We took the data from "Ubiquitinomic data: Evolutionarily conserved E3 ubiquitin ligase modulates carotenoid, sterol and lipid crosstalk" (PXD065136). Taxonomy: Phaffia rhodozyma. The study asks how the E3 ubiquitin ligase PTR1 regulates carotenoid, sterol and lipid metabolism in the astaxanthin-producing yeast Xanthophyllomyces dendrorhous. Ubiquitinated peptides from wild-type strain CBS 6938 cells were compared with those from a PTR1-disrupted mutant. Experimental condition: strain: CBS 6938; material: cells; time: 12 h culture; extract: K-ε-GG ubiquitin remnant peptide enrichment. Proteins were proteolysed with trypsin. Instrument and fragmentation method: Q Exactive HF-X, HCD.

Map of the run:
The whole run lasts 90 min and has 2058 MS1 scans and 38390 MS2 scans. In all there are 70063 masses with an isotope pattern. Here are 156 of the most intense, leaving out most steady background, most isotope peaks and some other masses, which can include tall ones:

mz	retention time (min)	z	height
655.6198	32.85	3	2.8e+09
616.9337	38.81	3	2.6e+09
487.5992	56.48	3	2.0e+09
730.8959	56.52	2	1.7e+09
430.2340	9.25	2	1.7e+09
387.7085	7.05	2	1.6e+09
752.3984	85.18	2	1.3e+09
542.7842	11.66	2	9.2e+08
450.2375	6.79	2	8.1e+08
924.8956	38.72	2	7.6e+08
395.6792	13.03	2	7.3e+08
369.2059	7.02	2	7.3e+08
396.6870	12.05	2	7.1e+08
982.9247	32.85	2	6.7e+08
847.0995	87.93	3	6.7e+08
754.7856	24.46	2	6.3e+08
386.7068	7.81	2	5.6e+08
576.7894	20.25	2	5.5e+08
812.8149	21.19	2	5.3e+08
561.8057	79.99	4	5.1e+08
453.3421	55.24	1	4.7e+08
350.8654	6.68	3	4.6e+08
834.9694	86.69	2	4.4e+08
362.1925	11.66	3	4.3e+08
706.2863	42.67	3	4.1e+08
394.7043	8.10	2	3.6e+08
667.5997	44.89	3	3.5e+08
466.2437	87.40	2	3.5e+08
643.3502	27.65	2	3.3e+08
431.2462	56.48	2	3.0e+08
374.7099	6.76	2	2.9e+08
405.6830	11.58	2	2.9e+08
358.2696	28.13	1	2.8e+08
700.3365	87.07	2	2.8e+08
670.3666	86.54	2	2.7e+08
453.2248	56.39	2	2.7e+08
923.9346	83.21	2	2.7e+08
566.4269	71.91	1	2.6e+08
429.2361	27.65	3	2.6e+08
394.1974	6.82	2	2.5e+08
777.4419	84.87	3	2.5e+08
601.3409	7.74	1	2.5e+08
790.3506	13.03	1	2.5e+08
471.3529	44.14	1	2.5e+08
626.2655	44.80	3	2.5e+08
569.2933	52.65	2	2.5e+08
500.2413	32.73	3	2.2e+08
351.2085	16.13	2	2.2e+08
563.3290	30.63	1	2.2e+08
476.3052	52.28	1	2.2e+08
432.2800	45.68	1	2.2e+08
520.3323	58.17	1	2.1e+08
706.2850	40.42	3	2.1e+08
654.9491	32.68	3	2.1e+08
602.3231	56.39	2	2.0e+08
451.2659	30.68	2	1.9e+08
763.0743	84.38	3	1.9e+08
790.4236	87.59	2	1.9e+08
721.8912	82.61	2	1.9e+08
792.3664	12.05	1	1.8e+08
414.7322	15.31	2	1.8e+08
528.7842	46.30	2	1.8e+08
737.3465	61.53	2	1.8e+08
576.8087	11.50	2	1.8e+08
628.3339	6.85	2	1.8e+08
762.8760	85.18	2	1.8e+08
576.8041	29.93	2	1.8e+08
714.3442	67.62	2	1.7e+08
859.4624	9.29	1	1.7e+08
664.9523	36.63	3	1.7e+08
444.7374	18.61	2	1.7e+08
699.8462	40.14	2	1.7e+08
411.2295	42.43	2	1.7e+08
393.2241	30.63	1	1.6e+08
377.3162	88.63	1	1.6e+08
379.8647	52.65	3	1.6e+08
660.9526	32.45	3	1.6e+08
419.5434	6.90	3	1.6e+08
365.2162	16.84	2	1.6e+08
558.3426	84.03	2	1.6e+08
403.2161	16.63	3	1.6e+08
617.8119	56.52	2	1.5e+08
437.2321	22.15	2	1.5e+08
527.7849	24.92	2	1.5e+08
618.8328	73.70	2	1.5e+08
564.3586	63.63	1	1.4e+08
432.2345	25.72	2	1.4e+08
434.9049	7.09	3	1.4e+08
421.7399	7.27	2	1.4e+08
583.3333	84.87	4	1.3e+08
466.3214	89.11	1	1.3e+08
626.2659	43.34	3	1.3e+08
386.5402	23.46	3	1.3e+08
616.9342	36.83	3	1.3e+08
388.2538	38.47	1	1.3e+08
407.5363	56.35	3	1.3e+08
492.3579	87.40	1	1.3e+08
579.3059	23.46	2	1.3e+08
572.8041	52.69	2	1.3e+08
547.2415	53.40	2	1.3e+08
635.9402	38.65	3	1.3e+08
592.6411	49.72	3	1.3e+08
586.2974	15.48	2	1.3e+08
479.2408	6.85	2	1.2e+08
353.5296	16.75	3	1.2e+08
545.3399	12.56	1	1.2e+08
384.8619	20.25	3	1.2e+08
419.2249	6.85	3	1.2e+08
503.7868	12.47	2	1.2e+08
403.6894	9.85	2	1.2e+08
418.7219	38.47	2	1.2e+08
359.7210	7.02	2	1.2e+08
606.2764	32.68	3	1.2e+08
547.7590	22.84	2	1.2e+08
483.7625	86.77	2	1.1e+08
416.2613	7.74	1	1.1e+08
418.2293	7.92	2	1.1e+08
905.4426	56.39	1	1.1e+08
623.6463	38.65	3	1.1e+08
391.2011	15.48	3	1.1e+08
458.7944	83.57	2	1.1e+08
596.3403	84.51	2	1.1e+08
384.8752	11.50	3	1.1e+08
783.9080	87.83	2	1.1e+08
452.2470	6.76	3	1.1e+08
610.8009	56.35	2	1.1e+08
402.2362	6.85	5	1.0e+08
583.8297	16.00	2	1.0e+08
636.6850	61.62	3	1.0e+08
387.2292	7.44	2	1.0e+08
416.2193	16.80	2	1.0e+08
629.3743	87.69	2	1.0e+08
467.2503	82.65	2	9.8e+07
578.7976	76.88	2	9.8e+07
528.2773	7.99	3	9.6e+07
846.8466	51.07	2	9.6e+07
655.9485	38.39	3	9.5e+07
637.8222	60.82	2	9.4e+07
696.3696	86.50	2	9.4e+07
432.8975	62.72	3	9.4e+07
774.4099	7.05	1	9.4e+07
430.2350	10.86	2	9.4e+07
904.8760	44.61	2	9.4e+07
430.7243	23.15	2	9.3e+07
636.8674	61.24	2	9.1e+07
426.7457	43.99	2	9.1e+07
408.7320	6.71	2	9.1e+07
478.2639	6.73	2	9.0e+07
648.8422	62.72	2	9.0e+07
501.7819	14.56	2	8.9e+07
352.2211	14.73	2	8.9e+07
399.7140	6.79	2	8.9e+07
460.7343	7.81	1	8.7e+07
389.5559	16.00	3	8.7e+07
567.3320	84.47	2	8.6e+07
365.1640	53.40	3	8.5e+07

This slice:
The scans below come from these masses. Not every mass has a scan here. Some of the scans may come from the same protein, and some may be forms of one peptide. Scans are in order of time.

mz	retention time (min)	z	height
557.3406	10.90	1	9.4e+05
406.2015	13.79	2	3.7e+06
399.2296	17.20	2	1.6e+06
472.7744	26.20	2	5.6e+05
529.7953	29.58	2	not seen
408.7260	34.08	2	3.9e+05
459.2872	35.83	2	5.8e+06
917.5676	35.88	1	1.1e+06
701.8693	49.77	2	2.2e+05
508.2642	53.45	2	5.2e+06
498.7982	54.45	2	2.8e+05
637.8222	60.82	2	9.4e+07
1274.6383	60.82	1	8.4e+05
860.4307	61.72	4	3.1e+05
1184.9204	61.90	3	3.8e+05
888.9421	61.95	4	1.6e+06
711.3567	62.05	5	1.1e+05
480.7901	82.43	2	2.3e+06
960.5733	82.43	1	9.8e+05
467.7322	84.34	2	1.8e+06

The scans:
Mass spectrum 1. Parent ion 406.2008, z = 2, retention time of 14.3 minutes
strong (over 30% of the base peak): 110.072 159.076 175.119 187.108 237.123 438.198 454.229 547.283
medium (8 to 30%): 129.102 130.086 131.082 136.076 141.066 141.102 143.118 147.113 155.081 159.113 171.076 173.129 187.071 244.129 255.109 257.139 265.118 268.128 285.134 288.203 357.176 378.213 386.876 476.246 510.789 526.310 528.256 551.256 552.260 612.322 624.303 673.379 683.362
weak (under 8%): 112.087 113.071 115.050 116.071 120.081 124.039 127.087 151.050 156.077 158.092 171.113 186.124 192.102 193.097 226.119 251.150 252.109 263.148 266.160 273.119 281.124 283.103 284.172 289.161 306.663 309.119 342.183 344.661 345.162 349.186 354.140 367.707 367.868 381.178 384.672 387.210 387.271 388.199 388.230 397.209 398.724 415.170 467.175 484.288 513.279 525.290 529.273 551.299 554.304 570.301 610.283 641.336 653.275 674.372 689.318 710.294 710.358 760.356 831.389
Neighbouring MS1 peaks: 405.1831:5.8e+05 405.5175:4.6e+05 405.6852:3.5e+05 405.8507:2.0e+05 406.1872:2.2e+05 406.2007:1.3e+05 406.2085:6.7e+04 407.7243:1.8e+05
Matches:
1) TYASVDR - 60%
2) anything else - 40%
Ion assignments:
112.087 imm R-NH3
136.076 imm Y
158.092 y1-NH3
175.119 y1
237.123 a2
265.118 b2
273.119 y2-NH3
476.246 y4
529.273 y5-H2O
547.283 y5

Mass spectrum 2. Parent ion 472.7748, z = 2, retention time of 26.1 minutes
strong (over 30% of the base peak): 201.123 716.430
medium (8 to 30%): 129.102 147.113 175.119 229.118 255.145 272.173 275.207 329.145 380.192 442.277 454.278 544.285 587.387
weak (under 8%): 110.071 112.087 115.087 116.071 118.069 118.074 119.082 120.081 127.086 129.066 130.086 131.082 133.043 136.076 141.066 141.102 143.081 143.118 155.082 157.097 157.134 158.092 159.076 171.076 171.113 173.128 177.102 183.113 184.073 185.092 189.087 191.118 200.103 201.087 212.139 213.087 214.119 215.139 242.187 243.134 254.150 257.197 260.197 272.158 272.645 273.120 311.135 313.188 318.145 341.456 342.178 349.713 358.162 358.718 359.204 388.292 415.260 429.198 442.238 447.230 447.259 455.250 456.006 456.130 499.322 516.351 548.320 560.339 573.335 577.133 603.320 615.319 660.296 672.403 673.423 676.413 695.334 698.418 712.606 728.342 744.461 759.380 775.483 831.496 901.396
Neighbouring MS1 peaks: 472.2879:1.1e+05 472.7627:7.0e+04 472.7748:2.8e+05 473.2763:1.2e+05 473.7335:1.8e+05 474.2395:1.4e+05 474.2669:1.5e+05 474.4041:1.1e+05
Matches:
1) DLEAQIKK - 99%
Ion assignments:
129.102 y1-H2O
130.086 y1-NH3
147.113 y1
200.103 int(AQ)
201.087 int(EA)
201.123 a2
215.139 int(LE-CO)
229.118 b2
242.187 int(IK)
243.134 int(LE)
257.197 y2-H2O
275.207 y2
311.135 int(EAQ-H2O)
313.188 int(AQI)
329.145 int(EAQ)
349.713 y6-H2O++
358.162 b3
358.718 y6++
388.292 y3
415.260 y7++
429.198 b4
499.322 y4-NH3
516.351 y4
587.387 y5
698.418 y6-H2O
716.430 y6

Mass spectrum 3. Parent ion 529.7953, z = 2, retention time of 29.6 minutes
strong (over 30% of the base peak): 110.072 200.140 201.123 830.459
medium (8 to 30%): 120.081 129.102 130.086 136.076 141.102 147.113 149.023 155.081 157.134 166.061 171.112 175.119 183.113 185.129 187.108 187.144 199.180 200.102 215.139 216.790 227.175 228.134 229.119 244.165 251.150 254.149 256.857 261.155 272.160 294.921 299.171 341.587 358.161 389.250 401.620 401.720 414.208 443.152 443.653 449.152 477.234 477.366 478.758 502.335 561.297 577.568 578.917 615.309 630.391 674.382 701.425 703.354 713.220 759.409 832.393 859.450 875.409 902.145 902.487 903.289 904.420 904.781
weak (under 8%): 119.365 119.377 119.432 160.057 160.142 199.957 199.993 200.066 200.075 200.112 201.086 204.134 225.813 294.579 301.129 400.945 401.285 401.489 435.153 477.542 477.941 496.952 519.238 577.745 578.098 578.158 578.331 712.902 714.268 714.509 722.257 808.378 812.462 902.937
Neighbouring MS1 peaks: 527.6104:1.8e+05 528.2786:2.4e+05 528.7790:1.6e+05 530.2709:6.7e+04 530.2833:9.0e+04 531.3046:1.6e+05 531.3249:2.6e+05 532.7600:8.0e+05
Against scan 2, the neutral mass is about 114.04 Da heavier. The peaks in common include that scan's b2, b3 and y1. Shifted by that mass: scan 2's y2 to 389.250, y3 to 502.335, y4 to 630.391, y5 to 701.425.
Matches:
1) DLEAQIK(gg)K - 99%
Ion assignments:
129.102 y1-H2O
130.086 y1-NH3
147.113 y1
201.123 a2
229.119 b2
358.161 b3
389.250 y2
502.335 y3
630.391 y4
701.425 y5
812.462 y6-H2O

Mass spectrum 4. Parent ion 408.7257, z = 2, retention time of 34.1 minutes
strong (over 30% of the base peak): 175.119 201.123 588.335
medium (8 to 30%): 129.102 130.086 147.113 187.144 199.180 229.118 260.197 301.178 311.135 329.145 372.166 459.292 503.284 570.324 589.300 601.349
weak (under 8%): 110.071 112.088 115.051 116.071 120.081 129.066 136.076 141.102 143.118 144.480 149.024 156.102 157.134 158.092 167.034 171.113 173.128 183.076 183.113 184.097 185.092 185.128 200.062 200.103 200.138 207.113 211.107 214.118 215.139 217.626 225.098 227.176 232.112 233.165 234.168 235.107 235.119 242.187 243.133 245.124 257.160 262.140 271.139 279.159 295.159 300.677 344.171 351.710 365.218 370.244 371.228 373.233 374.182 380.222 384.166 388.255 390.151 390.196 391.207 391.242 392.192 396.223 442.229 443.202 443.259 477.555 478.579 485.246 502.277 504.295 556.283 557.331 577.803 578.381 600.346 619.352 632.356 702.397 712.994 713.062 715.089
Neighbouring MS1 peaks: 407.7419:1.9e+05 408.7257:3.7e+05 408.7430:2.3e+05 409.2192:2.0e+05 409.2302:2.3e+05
Compared with scan 2, this peptide measures about 128.10 Da lighter. The peaks in common include that scan's b2 and y1. Moved by the same mass: that scan's y3 to 260.197 (y2 here), y4 to 388.255 (y3 here), y5 to 459.292 (y4 here), y6 to 588.335 (y5 here).
Matches:
1) DLEAQIK - 90%
Ion assignments:
129.102 y1-H2O
130.086 y1-NH3
147.113 y1
201.123 a2
211.107 b2-H2O
229.118 b2
242.187 y2-H2O
260.197 y2
311.135 int(EAQ-H2O)
329.145 int(EAQ)
370.244 y3-H2O
371.228 y3-NH3
388.255 y3
442.229 int(LEAQ)
459.292 y4
570.324 y5-H2O
588.335 y5

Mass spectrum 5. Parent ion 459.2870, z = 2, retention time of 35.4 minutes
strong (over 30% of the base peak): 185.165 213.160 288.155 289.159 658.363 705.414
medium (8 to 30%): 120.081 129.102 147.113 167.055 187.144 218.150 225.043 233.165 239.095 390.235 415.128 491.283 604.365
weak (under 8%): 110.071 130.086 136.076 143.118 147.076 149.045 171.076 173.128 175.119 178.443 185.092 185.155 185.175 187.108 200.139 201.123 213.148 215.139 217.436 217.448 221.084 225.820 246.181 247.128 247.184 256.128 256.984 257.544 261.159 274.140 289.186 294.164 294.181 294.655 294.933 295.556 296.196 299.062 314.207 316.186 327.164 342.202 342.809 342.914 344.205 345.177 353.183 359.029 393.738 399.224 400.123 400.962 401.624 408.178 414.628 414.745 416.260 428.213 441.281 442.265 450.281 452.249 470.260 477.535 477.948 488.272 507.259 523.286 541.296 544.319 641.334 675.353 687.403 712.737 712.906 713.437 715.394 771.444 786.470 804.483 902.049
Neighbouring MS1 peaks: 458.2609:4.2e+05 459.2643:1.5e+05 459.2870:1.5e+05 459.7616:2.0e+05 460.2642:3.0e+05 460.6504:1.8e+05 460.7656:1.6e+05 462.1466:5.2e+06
Matches:
1) LVTLTTAAK - 99%
Ion assignments:
129.102 y1-H2O
130.086 y1-NH3
147.113 y1
185.165 a2
187.108 y4-NH3++
187.144 int(TL-CO)
200.139 y2-H2O
201.123 y2-NH3
213.160 b2
215.139 int(TL)
218.150 y2
256.128 int(TTA-H2O)
274.140 int(TTA)
289.186 y3
296.196 b3-H2O
314.207 b3
316.186 int(TLT)
344.205 y7-H2O++
345.177 int(TTAA)
390.235 y4
393.738 y8-H2O++
450.281 precursor-H2O++
491.283 y5
604.365 y6
687.403 y7-H2O
705.414 y7
786.470 y8-H2O
804.483 y8
Apparently also in the isolation window: FINQLQR [z=2] - y1 175.119, b2 261.159, y3 416.260, y4 544.319, y5 658.363, y6 771.444

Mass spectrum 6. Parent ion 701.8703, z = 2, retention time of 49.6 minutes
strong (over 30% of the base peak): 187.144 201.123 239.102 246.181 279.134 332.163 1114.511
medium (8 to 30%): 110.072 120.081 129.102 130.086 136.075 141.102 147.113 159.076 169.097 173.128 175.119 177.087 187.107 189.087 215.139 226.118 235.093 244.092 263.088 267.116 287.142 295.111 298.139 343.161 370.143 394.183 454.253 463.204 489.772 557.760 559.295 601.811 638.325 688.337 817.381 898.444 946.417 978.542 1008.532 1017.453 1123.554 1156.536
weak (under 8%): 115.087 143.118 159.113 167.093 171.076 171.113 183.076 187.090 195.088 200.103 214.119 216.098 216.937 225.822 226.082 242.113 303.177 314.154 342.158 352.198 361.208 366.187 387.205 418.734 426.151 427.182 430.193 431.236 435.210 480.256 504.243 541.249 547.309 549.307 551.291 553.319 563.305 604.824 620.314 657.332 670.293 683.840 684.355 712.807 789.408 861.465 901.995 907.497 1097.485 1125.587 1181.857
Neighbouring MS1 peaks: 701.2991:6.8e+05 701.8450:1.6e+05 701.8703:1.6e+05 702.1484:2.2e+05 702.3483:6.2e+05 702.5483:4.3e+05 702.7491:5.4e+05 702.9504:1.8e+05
Matches:
1) KTIQEHVAAFTSA - 55%
2) anything else - 45%
Ion assignments:
110.072 imm H
120.081 imm F
159.076 y2-H2O
177.087 y2
418.734 b7++
454.253 b8++
489.772 b9++
563.305 b10++
604.824 b11-H2O++
907.497 b8
978.542 b9

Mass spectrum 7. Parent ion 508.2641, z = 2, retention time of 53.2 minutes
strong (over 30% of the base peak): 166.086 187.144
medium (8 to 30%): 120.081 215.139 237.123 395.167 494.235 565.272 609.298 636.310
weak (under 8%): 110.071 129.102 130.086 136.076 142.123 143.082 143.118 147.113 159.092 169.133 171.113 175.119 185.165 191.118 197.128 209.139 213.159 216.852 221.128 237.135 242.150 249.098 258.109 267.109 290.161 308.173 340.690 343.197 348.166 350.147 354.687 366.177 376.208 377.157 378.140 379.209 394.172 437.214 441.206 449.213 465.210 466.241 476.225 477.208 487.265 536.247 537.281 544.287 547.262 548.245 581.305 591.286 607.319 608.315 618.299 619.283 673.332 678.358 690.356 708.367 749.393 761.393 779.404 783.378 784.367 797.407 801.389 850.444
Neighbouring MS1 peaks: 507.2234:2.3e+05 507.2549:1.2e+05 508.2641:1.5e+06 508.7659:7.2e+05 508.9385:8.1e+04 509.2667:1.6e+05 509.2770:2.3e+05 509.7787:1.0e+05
Matches:
1) TIQEHVAAF - 99%
Ion assignments:
110.071 imm H
120.081 imm F
143.082 int(AA)
143.118 int(VA-CO)
166.086 y1
171.113 int(VA)
187.144 a2
197.128 b2-H2O
209.139 int(HV-CO)
215.139 b2
237.123 y2
237.135 int(HV)
242.150 int(IQ)
249.098 int(EH-H2O)
258.109 int(QE)
267.109 int(EH)
308.173 int(HVA)
343.197 b3
348.166 int(EHV-H2O)
354.687 b6++
366.177 int(EHV)
377.157 int(QEH-H2O)
379.209 int(HVAA)
395.167 int(QEH)
437.214 int(EHVA)
494.235 int(QEHV)
544.287 y5
581.305 a5
591.286 b5-H2O
609.298 b5
673.332 y6
690.356 b6-H2O
708.367 b6
761.393 b7-H2O
779.404 b7
783.378 y7-H2O
784.367 y7-NH3
801.389 y7
850.444 b8

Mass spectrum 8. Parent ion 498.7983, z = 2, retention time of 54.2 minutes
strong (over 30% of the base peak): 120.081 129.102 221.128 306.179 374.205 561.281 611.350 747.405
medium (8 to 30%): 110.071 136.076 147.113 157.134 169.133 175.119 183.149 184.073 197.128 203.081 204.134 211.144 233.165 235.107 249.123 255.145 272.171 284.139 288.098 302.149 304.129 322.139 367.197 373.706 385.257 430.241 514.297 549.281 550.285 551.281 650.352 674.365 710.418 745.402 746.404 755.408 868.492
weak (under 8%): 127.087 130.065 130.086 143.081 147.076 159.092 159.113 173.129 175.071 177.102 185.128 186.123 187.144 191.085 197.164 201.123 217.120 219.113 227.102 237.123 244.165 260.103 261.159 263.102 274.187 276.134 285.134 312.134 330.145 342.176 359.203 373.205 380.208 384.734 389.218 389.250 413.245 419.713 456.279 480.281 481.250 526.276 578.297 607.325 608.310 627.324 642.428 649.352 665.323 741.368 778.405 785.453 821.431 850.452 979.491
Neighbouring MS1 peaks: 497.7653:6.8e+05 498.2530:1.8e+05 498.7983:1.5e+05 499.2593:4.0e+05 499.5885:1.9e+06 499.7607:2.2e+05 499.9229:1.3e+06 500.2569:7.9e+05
Matches:
1) KLFQLYGK - 90%
Ion assignments:
120.081 imm F
129.102 y1-H2O
130.086 y1-NH3
136.076 imm Y
147.113 y1
186.123 y2-H2O
204.134 y2
367.197 y3
389.250 b3
480.281 y4
755.408 y6
868.492 y7

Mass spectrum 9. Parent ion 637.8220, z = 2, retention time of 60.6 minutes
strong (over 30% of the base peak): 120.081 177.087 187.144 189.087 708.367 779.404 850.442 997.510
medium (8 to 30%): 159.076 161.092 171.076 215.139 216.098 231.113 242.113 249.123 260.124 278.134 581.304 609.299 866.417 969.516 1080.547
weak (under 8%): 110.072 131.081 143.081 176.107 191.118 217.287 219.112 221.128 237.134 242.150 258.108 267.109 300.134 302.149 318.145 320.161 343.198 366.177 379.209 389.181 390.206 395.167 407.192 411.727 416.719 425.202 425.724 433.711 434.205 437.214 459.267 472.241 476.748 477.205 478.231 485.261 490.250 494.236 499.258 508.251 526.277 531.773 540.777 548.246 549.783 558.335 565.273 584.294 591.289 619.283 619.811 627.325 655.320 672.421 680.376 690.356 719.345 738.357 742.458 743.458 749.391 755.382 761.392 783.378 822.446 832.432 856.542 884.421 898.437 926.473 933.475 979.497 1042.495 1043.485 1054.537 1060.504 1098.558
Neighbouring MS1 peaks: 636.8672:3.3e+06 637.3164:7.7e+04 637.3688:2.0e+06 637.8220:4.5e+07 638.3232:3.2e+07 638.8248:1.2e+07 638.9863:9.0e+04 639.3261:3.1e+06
Relative to scan 7, this peptide measures about 259.12 Da heavier. Shared peaks include scan 7's b2, b3, b5, b6, b7 and b8. Moved by the same mass: that scan's y1 to 425.202 (y4 here), y7 to 1060.504 (y10 here).
Matches:
1) TIQEHVAAFTSA - 99%
Ion assignments:
110.072 imm H
120.081 imm F
143.081 int(AA)
159.076 y2-H2O
161.092 int(TS-CO)
171.076 int(TS-H2O)
177.087 y2
187.144 a2
189.087 int(TS)
191.118 int(AF-CO)
215.139 b2
219.112 int(AF)
221.128 int(FT-CO)
231.113 int(FT-H2O)
237.134 int(HV)
242.150 int(IQ)
249.123 int(FT)
258.108 int(QE)
260.124 y3-H2O
267.109 int(EH)
278.134 y3
302.149 int(AFT-H2O)
320.161 int(AFT)
343.198 b3
366.177 int(EHV)
379.209 int(HVAA)
390.206 b7++
395.167 int(QEH)
407.192 y4-H2O
416.719 b8-H2O++
425.202 y4
425.724 b8++
437.214 int(EHVA)
472.241 b4
478.231 y5-H2O
490.250 b9-H2O++
494.236 int(QEHV)
499.258 b9++
508.251 int(IQEH)
540.777 b10-H2O++
549.783 b10++
581.304 a5
584.294 b11-H2O++
591.289 b5-H2O
609.299 b5
680.376 a6
690.356 b6-H2O
708.367 b6
761.392 b7-H2O
779.404 b7
822.446 a8
832.432 b8-H2O
850.442 b8
969.516 a9
979.497 b9-H2O
997.510 b9
1042.495 y10-H2O
1043.485 y10-NH3
1060.504 y10
1080.547 b10-H2O
1098.558 b10
Apparently also in the isolation window: TGGTTIALVGQVR [z=2] - b3 216.098, y4 459.267, y5 558.335, y7 742.458

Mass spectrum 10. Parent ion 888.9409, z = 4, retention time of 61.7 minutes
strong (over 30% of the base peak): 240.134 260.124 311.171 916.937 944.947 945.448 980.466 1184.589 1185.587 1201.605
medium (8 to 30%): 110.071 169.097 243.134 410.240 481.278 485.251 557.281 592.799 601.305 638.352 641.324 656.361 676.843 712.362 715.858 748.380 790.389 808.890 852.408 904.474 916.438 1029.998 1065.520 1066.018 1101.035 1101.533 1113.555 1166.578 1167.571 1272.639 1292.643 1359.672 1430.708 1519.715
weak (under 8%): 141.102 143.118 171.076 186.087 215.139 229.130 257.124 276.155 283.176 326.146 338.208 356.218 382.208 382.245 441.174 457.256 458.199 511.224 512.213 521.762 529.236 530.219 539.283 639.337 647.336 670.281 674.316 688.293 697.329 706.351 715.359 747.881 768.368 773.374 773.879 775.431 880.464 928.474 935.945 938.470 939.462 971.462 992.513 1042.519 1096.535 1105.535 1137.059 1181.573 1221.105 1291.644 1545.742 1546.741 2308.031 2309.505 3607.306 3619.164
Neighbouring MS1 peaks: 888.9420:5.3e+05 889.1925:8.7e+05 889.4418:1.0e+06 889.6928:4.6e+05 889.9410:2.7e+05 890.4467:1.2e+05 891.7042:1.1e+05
Matches:
1) ELLSNVGSGAGGAAPAAAVAGGASADASAPAEEKK(gg)EEK - 95%
Ion assignments:
141.102 int(AP-CO)
169.097 int(AP)
186.087 int(GAG)
215.139 a2
240.134 int(AAP)
243.134 b2
257.124 int(AGGA)
276.155 y2
311.171 int(AAPA)
338.208 b3-H2O
356.218 b3
410.240 int(PAAAV)
481.278 int(PAAAVA)
539.283 b5-H2O
592.799 y9-NH3++
601.305 y9++
638.352 b6-H2O
639.337 b6-NH3
647.336 y4
656.361 b6
715.858 y12++
773.374 y13++
773.879 y13++ 13C
775.431 y5
790.389 y24+++
808.890 y14++
852.408 y15++
904.474 y6
916.438 y17++
916.937 y17++ 13C
928.474 b10
935.945 y18-H2O++
944.947 y18++
945.448 y18++ 13C
971.462 y19-H2O++
980.466 y19++
1029.998 y20++
1042.519 b12
1065.520 y21++
1066.018 y21++ 13C
1096.535 b13-NH3
1101.035 y22++
1101.533 y22++ 13C
1113.555 b13
1166.578 b14-H2O
1167.571 b14-NH3
1184.589 b14
1201.605 y9
1272.639 y10
1359.672 y11
1430.708 y12
1545.742 y13
1546.741 y34-H2O++

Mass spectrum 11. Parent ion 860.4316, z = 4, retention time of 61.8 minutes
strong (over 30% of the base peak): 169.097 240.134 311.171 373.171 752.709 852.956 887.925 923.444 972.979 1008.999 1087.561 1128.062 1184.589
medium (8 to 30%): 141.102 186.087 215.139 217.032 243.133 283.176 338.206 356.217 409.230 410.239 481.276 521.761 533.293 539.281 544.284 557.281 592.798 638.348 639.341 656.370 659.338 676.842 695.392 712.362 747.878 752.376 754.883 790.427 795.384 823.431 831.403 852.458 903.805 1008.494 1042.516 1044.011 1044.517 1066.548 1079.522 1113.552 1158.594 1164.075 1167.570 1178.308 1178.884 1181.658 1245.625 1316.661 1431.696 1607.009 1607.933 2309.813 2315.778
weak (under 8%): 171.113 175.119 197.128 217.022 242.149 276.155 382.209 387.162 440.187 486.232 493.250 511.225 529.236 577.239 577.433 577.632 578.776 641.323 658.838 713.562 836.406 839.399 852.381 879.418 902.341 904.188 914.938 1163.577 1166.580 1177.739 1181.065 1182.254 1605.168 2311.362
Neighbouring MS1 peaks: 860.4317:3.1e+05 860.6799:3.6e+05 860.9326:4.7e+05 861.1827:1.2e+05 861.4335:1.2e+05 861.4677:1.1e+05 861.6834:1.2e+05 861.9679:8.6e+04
Compared with scan 10, the neutral mass is about 114.04 Da lighter. Recurring here: scan 10's b2, b3, b12, b13, b14 and y2. Moved by the same mass, divided by the ion's charge: that scan's y4 to 533.293, y6 to 790.427, y9 to 1087.561, y9++ to 544.284, y10 to 1158.594.
Matches:
1) ELLSNVGSGAGGAAPAAAVAGGASADASAPAEEKKEEK - 99%
Ion assignments:
141.102 int(AP-CO)
169.097 int(AP)
171.113 int(AV)
186.087 int(GAG)
215.139 a2
240.134 int(AAP)
242.149 int(AAV)
243.133 b2
276.155 y2
311.171 int(AAPA)
338.206 b3-H2O
356.217 b3
410.239 int(PAAAV)
481.276 int(PAAAVA)
533.293 y4
539.281 b5-H2O
544.284 y9++
638.348 b6-H2O
639.341 b6-NH3
658.838 y12++
659.338 y12++ 13C
752.376 y24+++
752.709 y24+++ 13C
790.427 y6
795.384 y15++
879.418 y18-NH3++
887.925 y18++
914.938 y19-NH3++
923.444 y19++
972.979 y20++
1008.494 y21++
1008.999 y21++ 13C
1042.516 b12
1044.011 y22++
1044.517 y22++ 13C
1079.522 y23++
1087.561 y9
1113.552 b13
1128.062 y24++
1158.594 y10
1163.577 y25++
1164.075 y25++ 13C
1166.580 b14-H2O
1167.570 b14-NH3
1184.589 b14
1245.625 y11
1316.661 y12
1431.696 y13

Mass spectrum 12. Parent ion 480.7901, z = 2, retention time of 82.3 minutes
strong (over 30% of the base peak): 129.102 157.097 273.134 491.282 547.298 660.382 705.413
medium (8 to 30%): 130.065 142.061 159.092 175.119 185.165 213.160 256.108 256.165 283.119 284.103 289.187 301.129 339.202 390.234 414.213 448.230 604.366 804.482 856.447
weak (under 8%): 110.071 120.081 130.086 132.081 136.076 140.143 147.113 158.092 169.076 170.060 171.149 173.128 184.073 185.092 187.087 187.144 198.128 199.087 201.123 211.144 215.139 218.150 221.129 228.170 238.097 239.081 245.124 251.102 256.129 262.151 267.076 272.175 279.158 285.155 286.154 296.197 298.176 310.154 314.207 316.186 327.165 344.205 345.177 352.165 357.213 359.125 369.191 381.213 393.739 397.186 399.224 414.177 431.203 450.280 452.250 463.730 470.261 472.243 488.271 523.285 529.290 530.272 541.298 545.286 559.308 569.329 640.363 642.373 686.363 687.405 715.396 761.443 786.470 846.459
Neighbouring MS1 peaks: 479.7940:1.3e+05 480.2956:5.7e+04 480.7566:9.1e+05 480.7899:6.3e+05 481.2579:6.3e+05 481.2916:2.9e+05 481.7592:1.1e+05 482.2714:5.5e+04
Against scan 5, the neutral mass is about 43.01 Da heavier. Shared peaks include scan 5's y1, y2, y3, y4, y5, y6, y7 and y8. Moved by the same mass: scan 5's b2 to 256.165, b3 to 357.213.
Matches:
1) (carb)-LVTLTTAAK - 85%
2) anything else - 15%
Ion assignments:
129.102 a1
130.086 y1-NH3
147.113 y1
157.097 b1
201.123 y2-NH3
218.150 y2
228.170 a2
256.165 b2
289.187 y3
296.197 int(VTL-H2O)
298.176 int(TLT-H2O)
314.207 int(VTL)
316.186 int(TLT)
339.202 b3-H2O
344.205 y7-H2O++
345.177 int(TTAA)
357.213 b3
390.234 y4
393.739 y8-H2O++
491.282 y5
604.366 y6
687.405 y7-H2O
705.413 y7
786.470 y8-H2O
804.482 y8

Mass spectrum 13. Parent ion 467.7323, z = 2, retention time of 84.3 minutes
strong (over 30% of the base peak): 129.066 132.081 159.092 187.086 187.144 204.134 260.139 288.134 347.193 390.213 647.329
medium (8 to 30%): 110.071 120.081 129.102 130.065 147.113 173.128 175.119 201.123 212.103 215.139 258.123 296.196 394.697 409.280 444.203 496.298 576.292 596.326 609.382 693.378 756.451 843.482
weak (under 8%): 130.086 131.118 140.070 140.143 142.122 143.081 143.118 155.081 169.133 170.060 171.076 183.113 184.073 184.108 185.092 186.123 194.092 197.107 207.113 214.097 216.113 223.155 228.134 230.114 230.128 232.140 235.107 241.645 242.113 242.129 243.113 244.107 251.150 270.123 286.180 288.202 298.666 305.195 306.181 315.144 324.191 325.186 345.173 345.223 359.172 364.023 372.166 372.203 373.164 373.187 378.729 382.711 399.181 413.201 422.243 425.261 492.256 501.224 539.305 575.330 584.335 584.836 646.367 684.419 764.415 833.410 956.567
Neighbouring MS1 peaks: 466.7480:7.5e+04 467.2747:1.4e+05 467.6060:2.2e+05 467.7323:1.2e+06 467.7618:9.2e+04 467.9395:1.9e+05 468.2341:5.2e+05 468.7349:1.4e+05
Matches:
1) TWAWWGK - 99%
Ion assignments:
129.102 y1-H2O
130.086 y1-NH3
147.113 y1
159.092 imm W
186.123 y2-H2O
204.134 y2
260.139 a2
270.123 b2-H2O
288.134 b2
359.172 b3
372.203 y3-H2O
373.187 y3-NH3
390.213 y3
444.203 int(WAW)
501.224 int(AWWG)
576.292 y4
647.329 y5
833.410 y6

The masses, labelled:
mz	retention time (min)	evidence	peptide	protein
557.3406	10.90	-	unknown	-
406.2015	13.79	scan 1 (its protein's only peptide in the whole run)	TYASVDR (uncertain)	Anaphase-promoting complex (APC), Cdc23 subunit (A0A0F7SPK5), if the peptide is right (rests on one peptide)
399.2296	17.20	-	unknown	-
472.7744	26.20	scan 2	DLEAQIKK	ATP synthase subunit alpha (A0A0F7SX45)
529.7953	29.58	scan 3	DLEAQIK(gg)K	ATP synthase subunit alpha (A0A0F7SX45)
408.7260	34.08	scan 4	DLEAQIK	ATP synthase subunit alpha (A0A0F7SX45)
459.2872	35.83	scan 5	LVTLTTAAK	60s acidic ribosomal protein p1 (A0A0F7SMX6)
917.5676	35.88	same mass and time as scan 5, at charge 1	LVTLTTAAK	60s acidic ribosomal protein p1 (A0A0F7SMX6)
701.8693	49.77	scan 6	KTIQEHVAAFTSA (uncertain)	ATP synthase subunit alpha (A0A0F7SX45), if the peptide is right
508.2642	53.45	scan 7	TIQEHVAAF	ATP synthase subunit alpha (A0A0F7SX45)
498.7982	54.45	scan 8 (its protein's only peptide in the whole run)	KLFQLYGK	mRNA stability protein (A0A0F7SHM9) (rests on one peptide)
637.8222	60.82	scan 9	TIQEHVAAFTSA	ATP synthase subunit alpha (A0A0F7SX45)
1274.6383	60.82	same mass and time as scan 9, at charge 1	TIQEHVAAFTSA	ATP synthase subunit alpha (A0A0F7SX45)
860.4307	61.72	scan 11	ELLSNVGSGAGGAAPAAAVAGGASADASAPAEEKKEEK	60s acidic ribosomal protein p1 (A0A0F7SMX6)
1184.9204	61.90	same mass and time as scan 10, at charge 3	ELLSNVGSGAGGAAPAAAVAGGASADASAPAEEKK(gg)EEK	60s acidic ribosomal protein p1 (A0A0F7SMX6)
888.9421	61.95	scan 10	ELLSNVGSGAGGAAPAAAVAGGASADASAPAEEKK(gg)EEK	60s acidic ribosomal protein p1 (A0A0F7SMX6)
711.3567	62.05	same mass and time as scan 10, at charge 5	ELLSNVGSGAGGAAPAAAVAGGASADASAPAEEKK(gg)EEK	60s acidic ribosomal protein p1 (A0A0F7SMX6)
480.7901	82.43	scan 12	(carb)-LVTLTTAAK	60s acidic ribosomal protein p1 (A0A0F7SMX6)
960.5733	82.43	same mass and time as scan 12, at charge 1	(carb)-LVTLTTAAK	60s acidic ribosomal protein p1 (A0A0F7SMX6)
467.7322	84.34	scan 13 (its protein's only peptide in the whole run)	TWAWWGK	Mitochondrial escape protein 2 (A0A0F7SNN5) (rests on one peptide)

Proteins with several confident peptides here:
- Scans 2, 3, 4, 7 and 9: 4 peptides of ATP synthase subunit alpha (A0A0F7SX45, Phaffia rhodozyma). These scans cover residues 525-544 of its 544 residues. Scan 6 may belong here too.
- Scans 5, 10, 11 and 12: 2 peptides of 60s acidic ribosomal protein p1 (A0A0F7SMX6, Phaffia rhodozyma). These scans cover residues 25-33 and 55-92 of its 109 residues.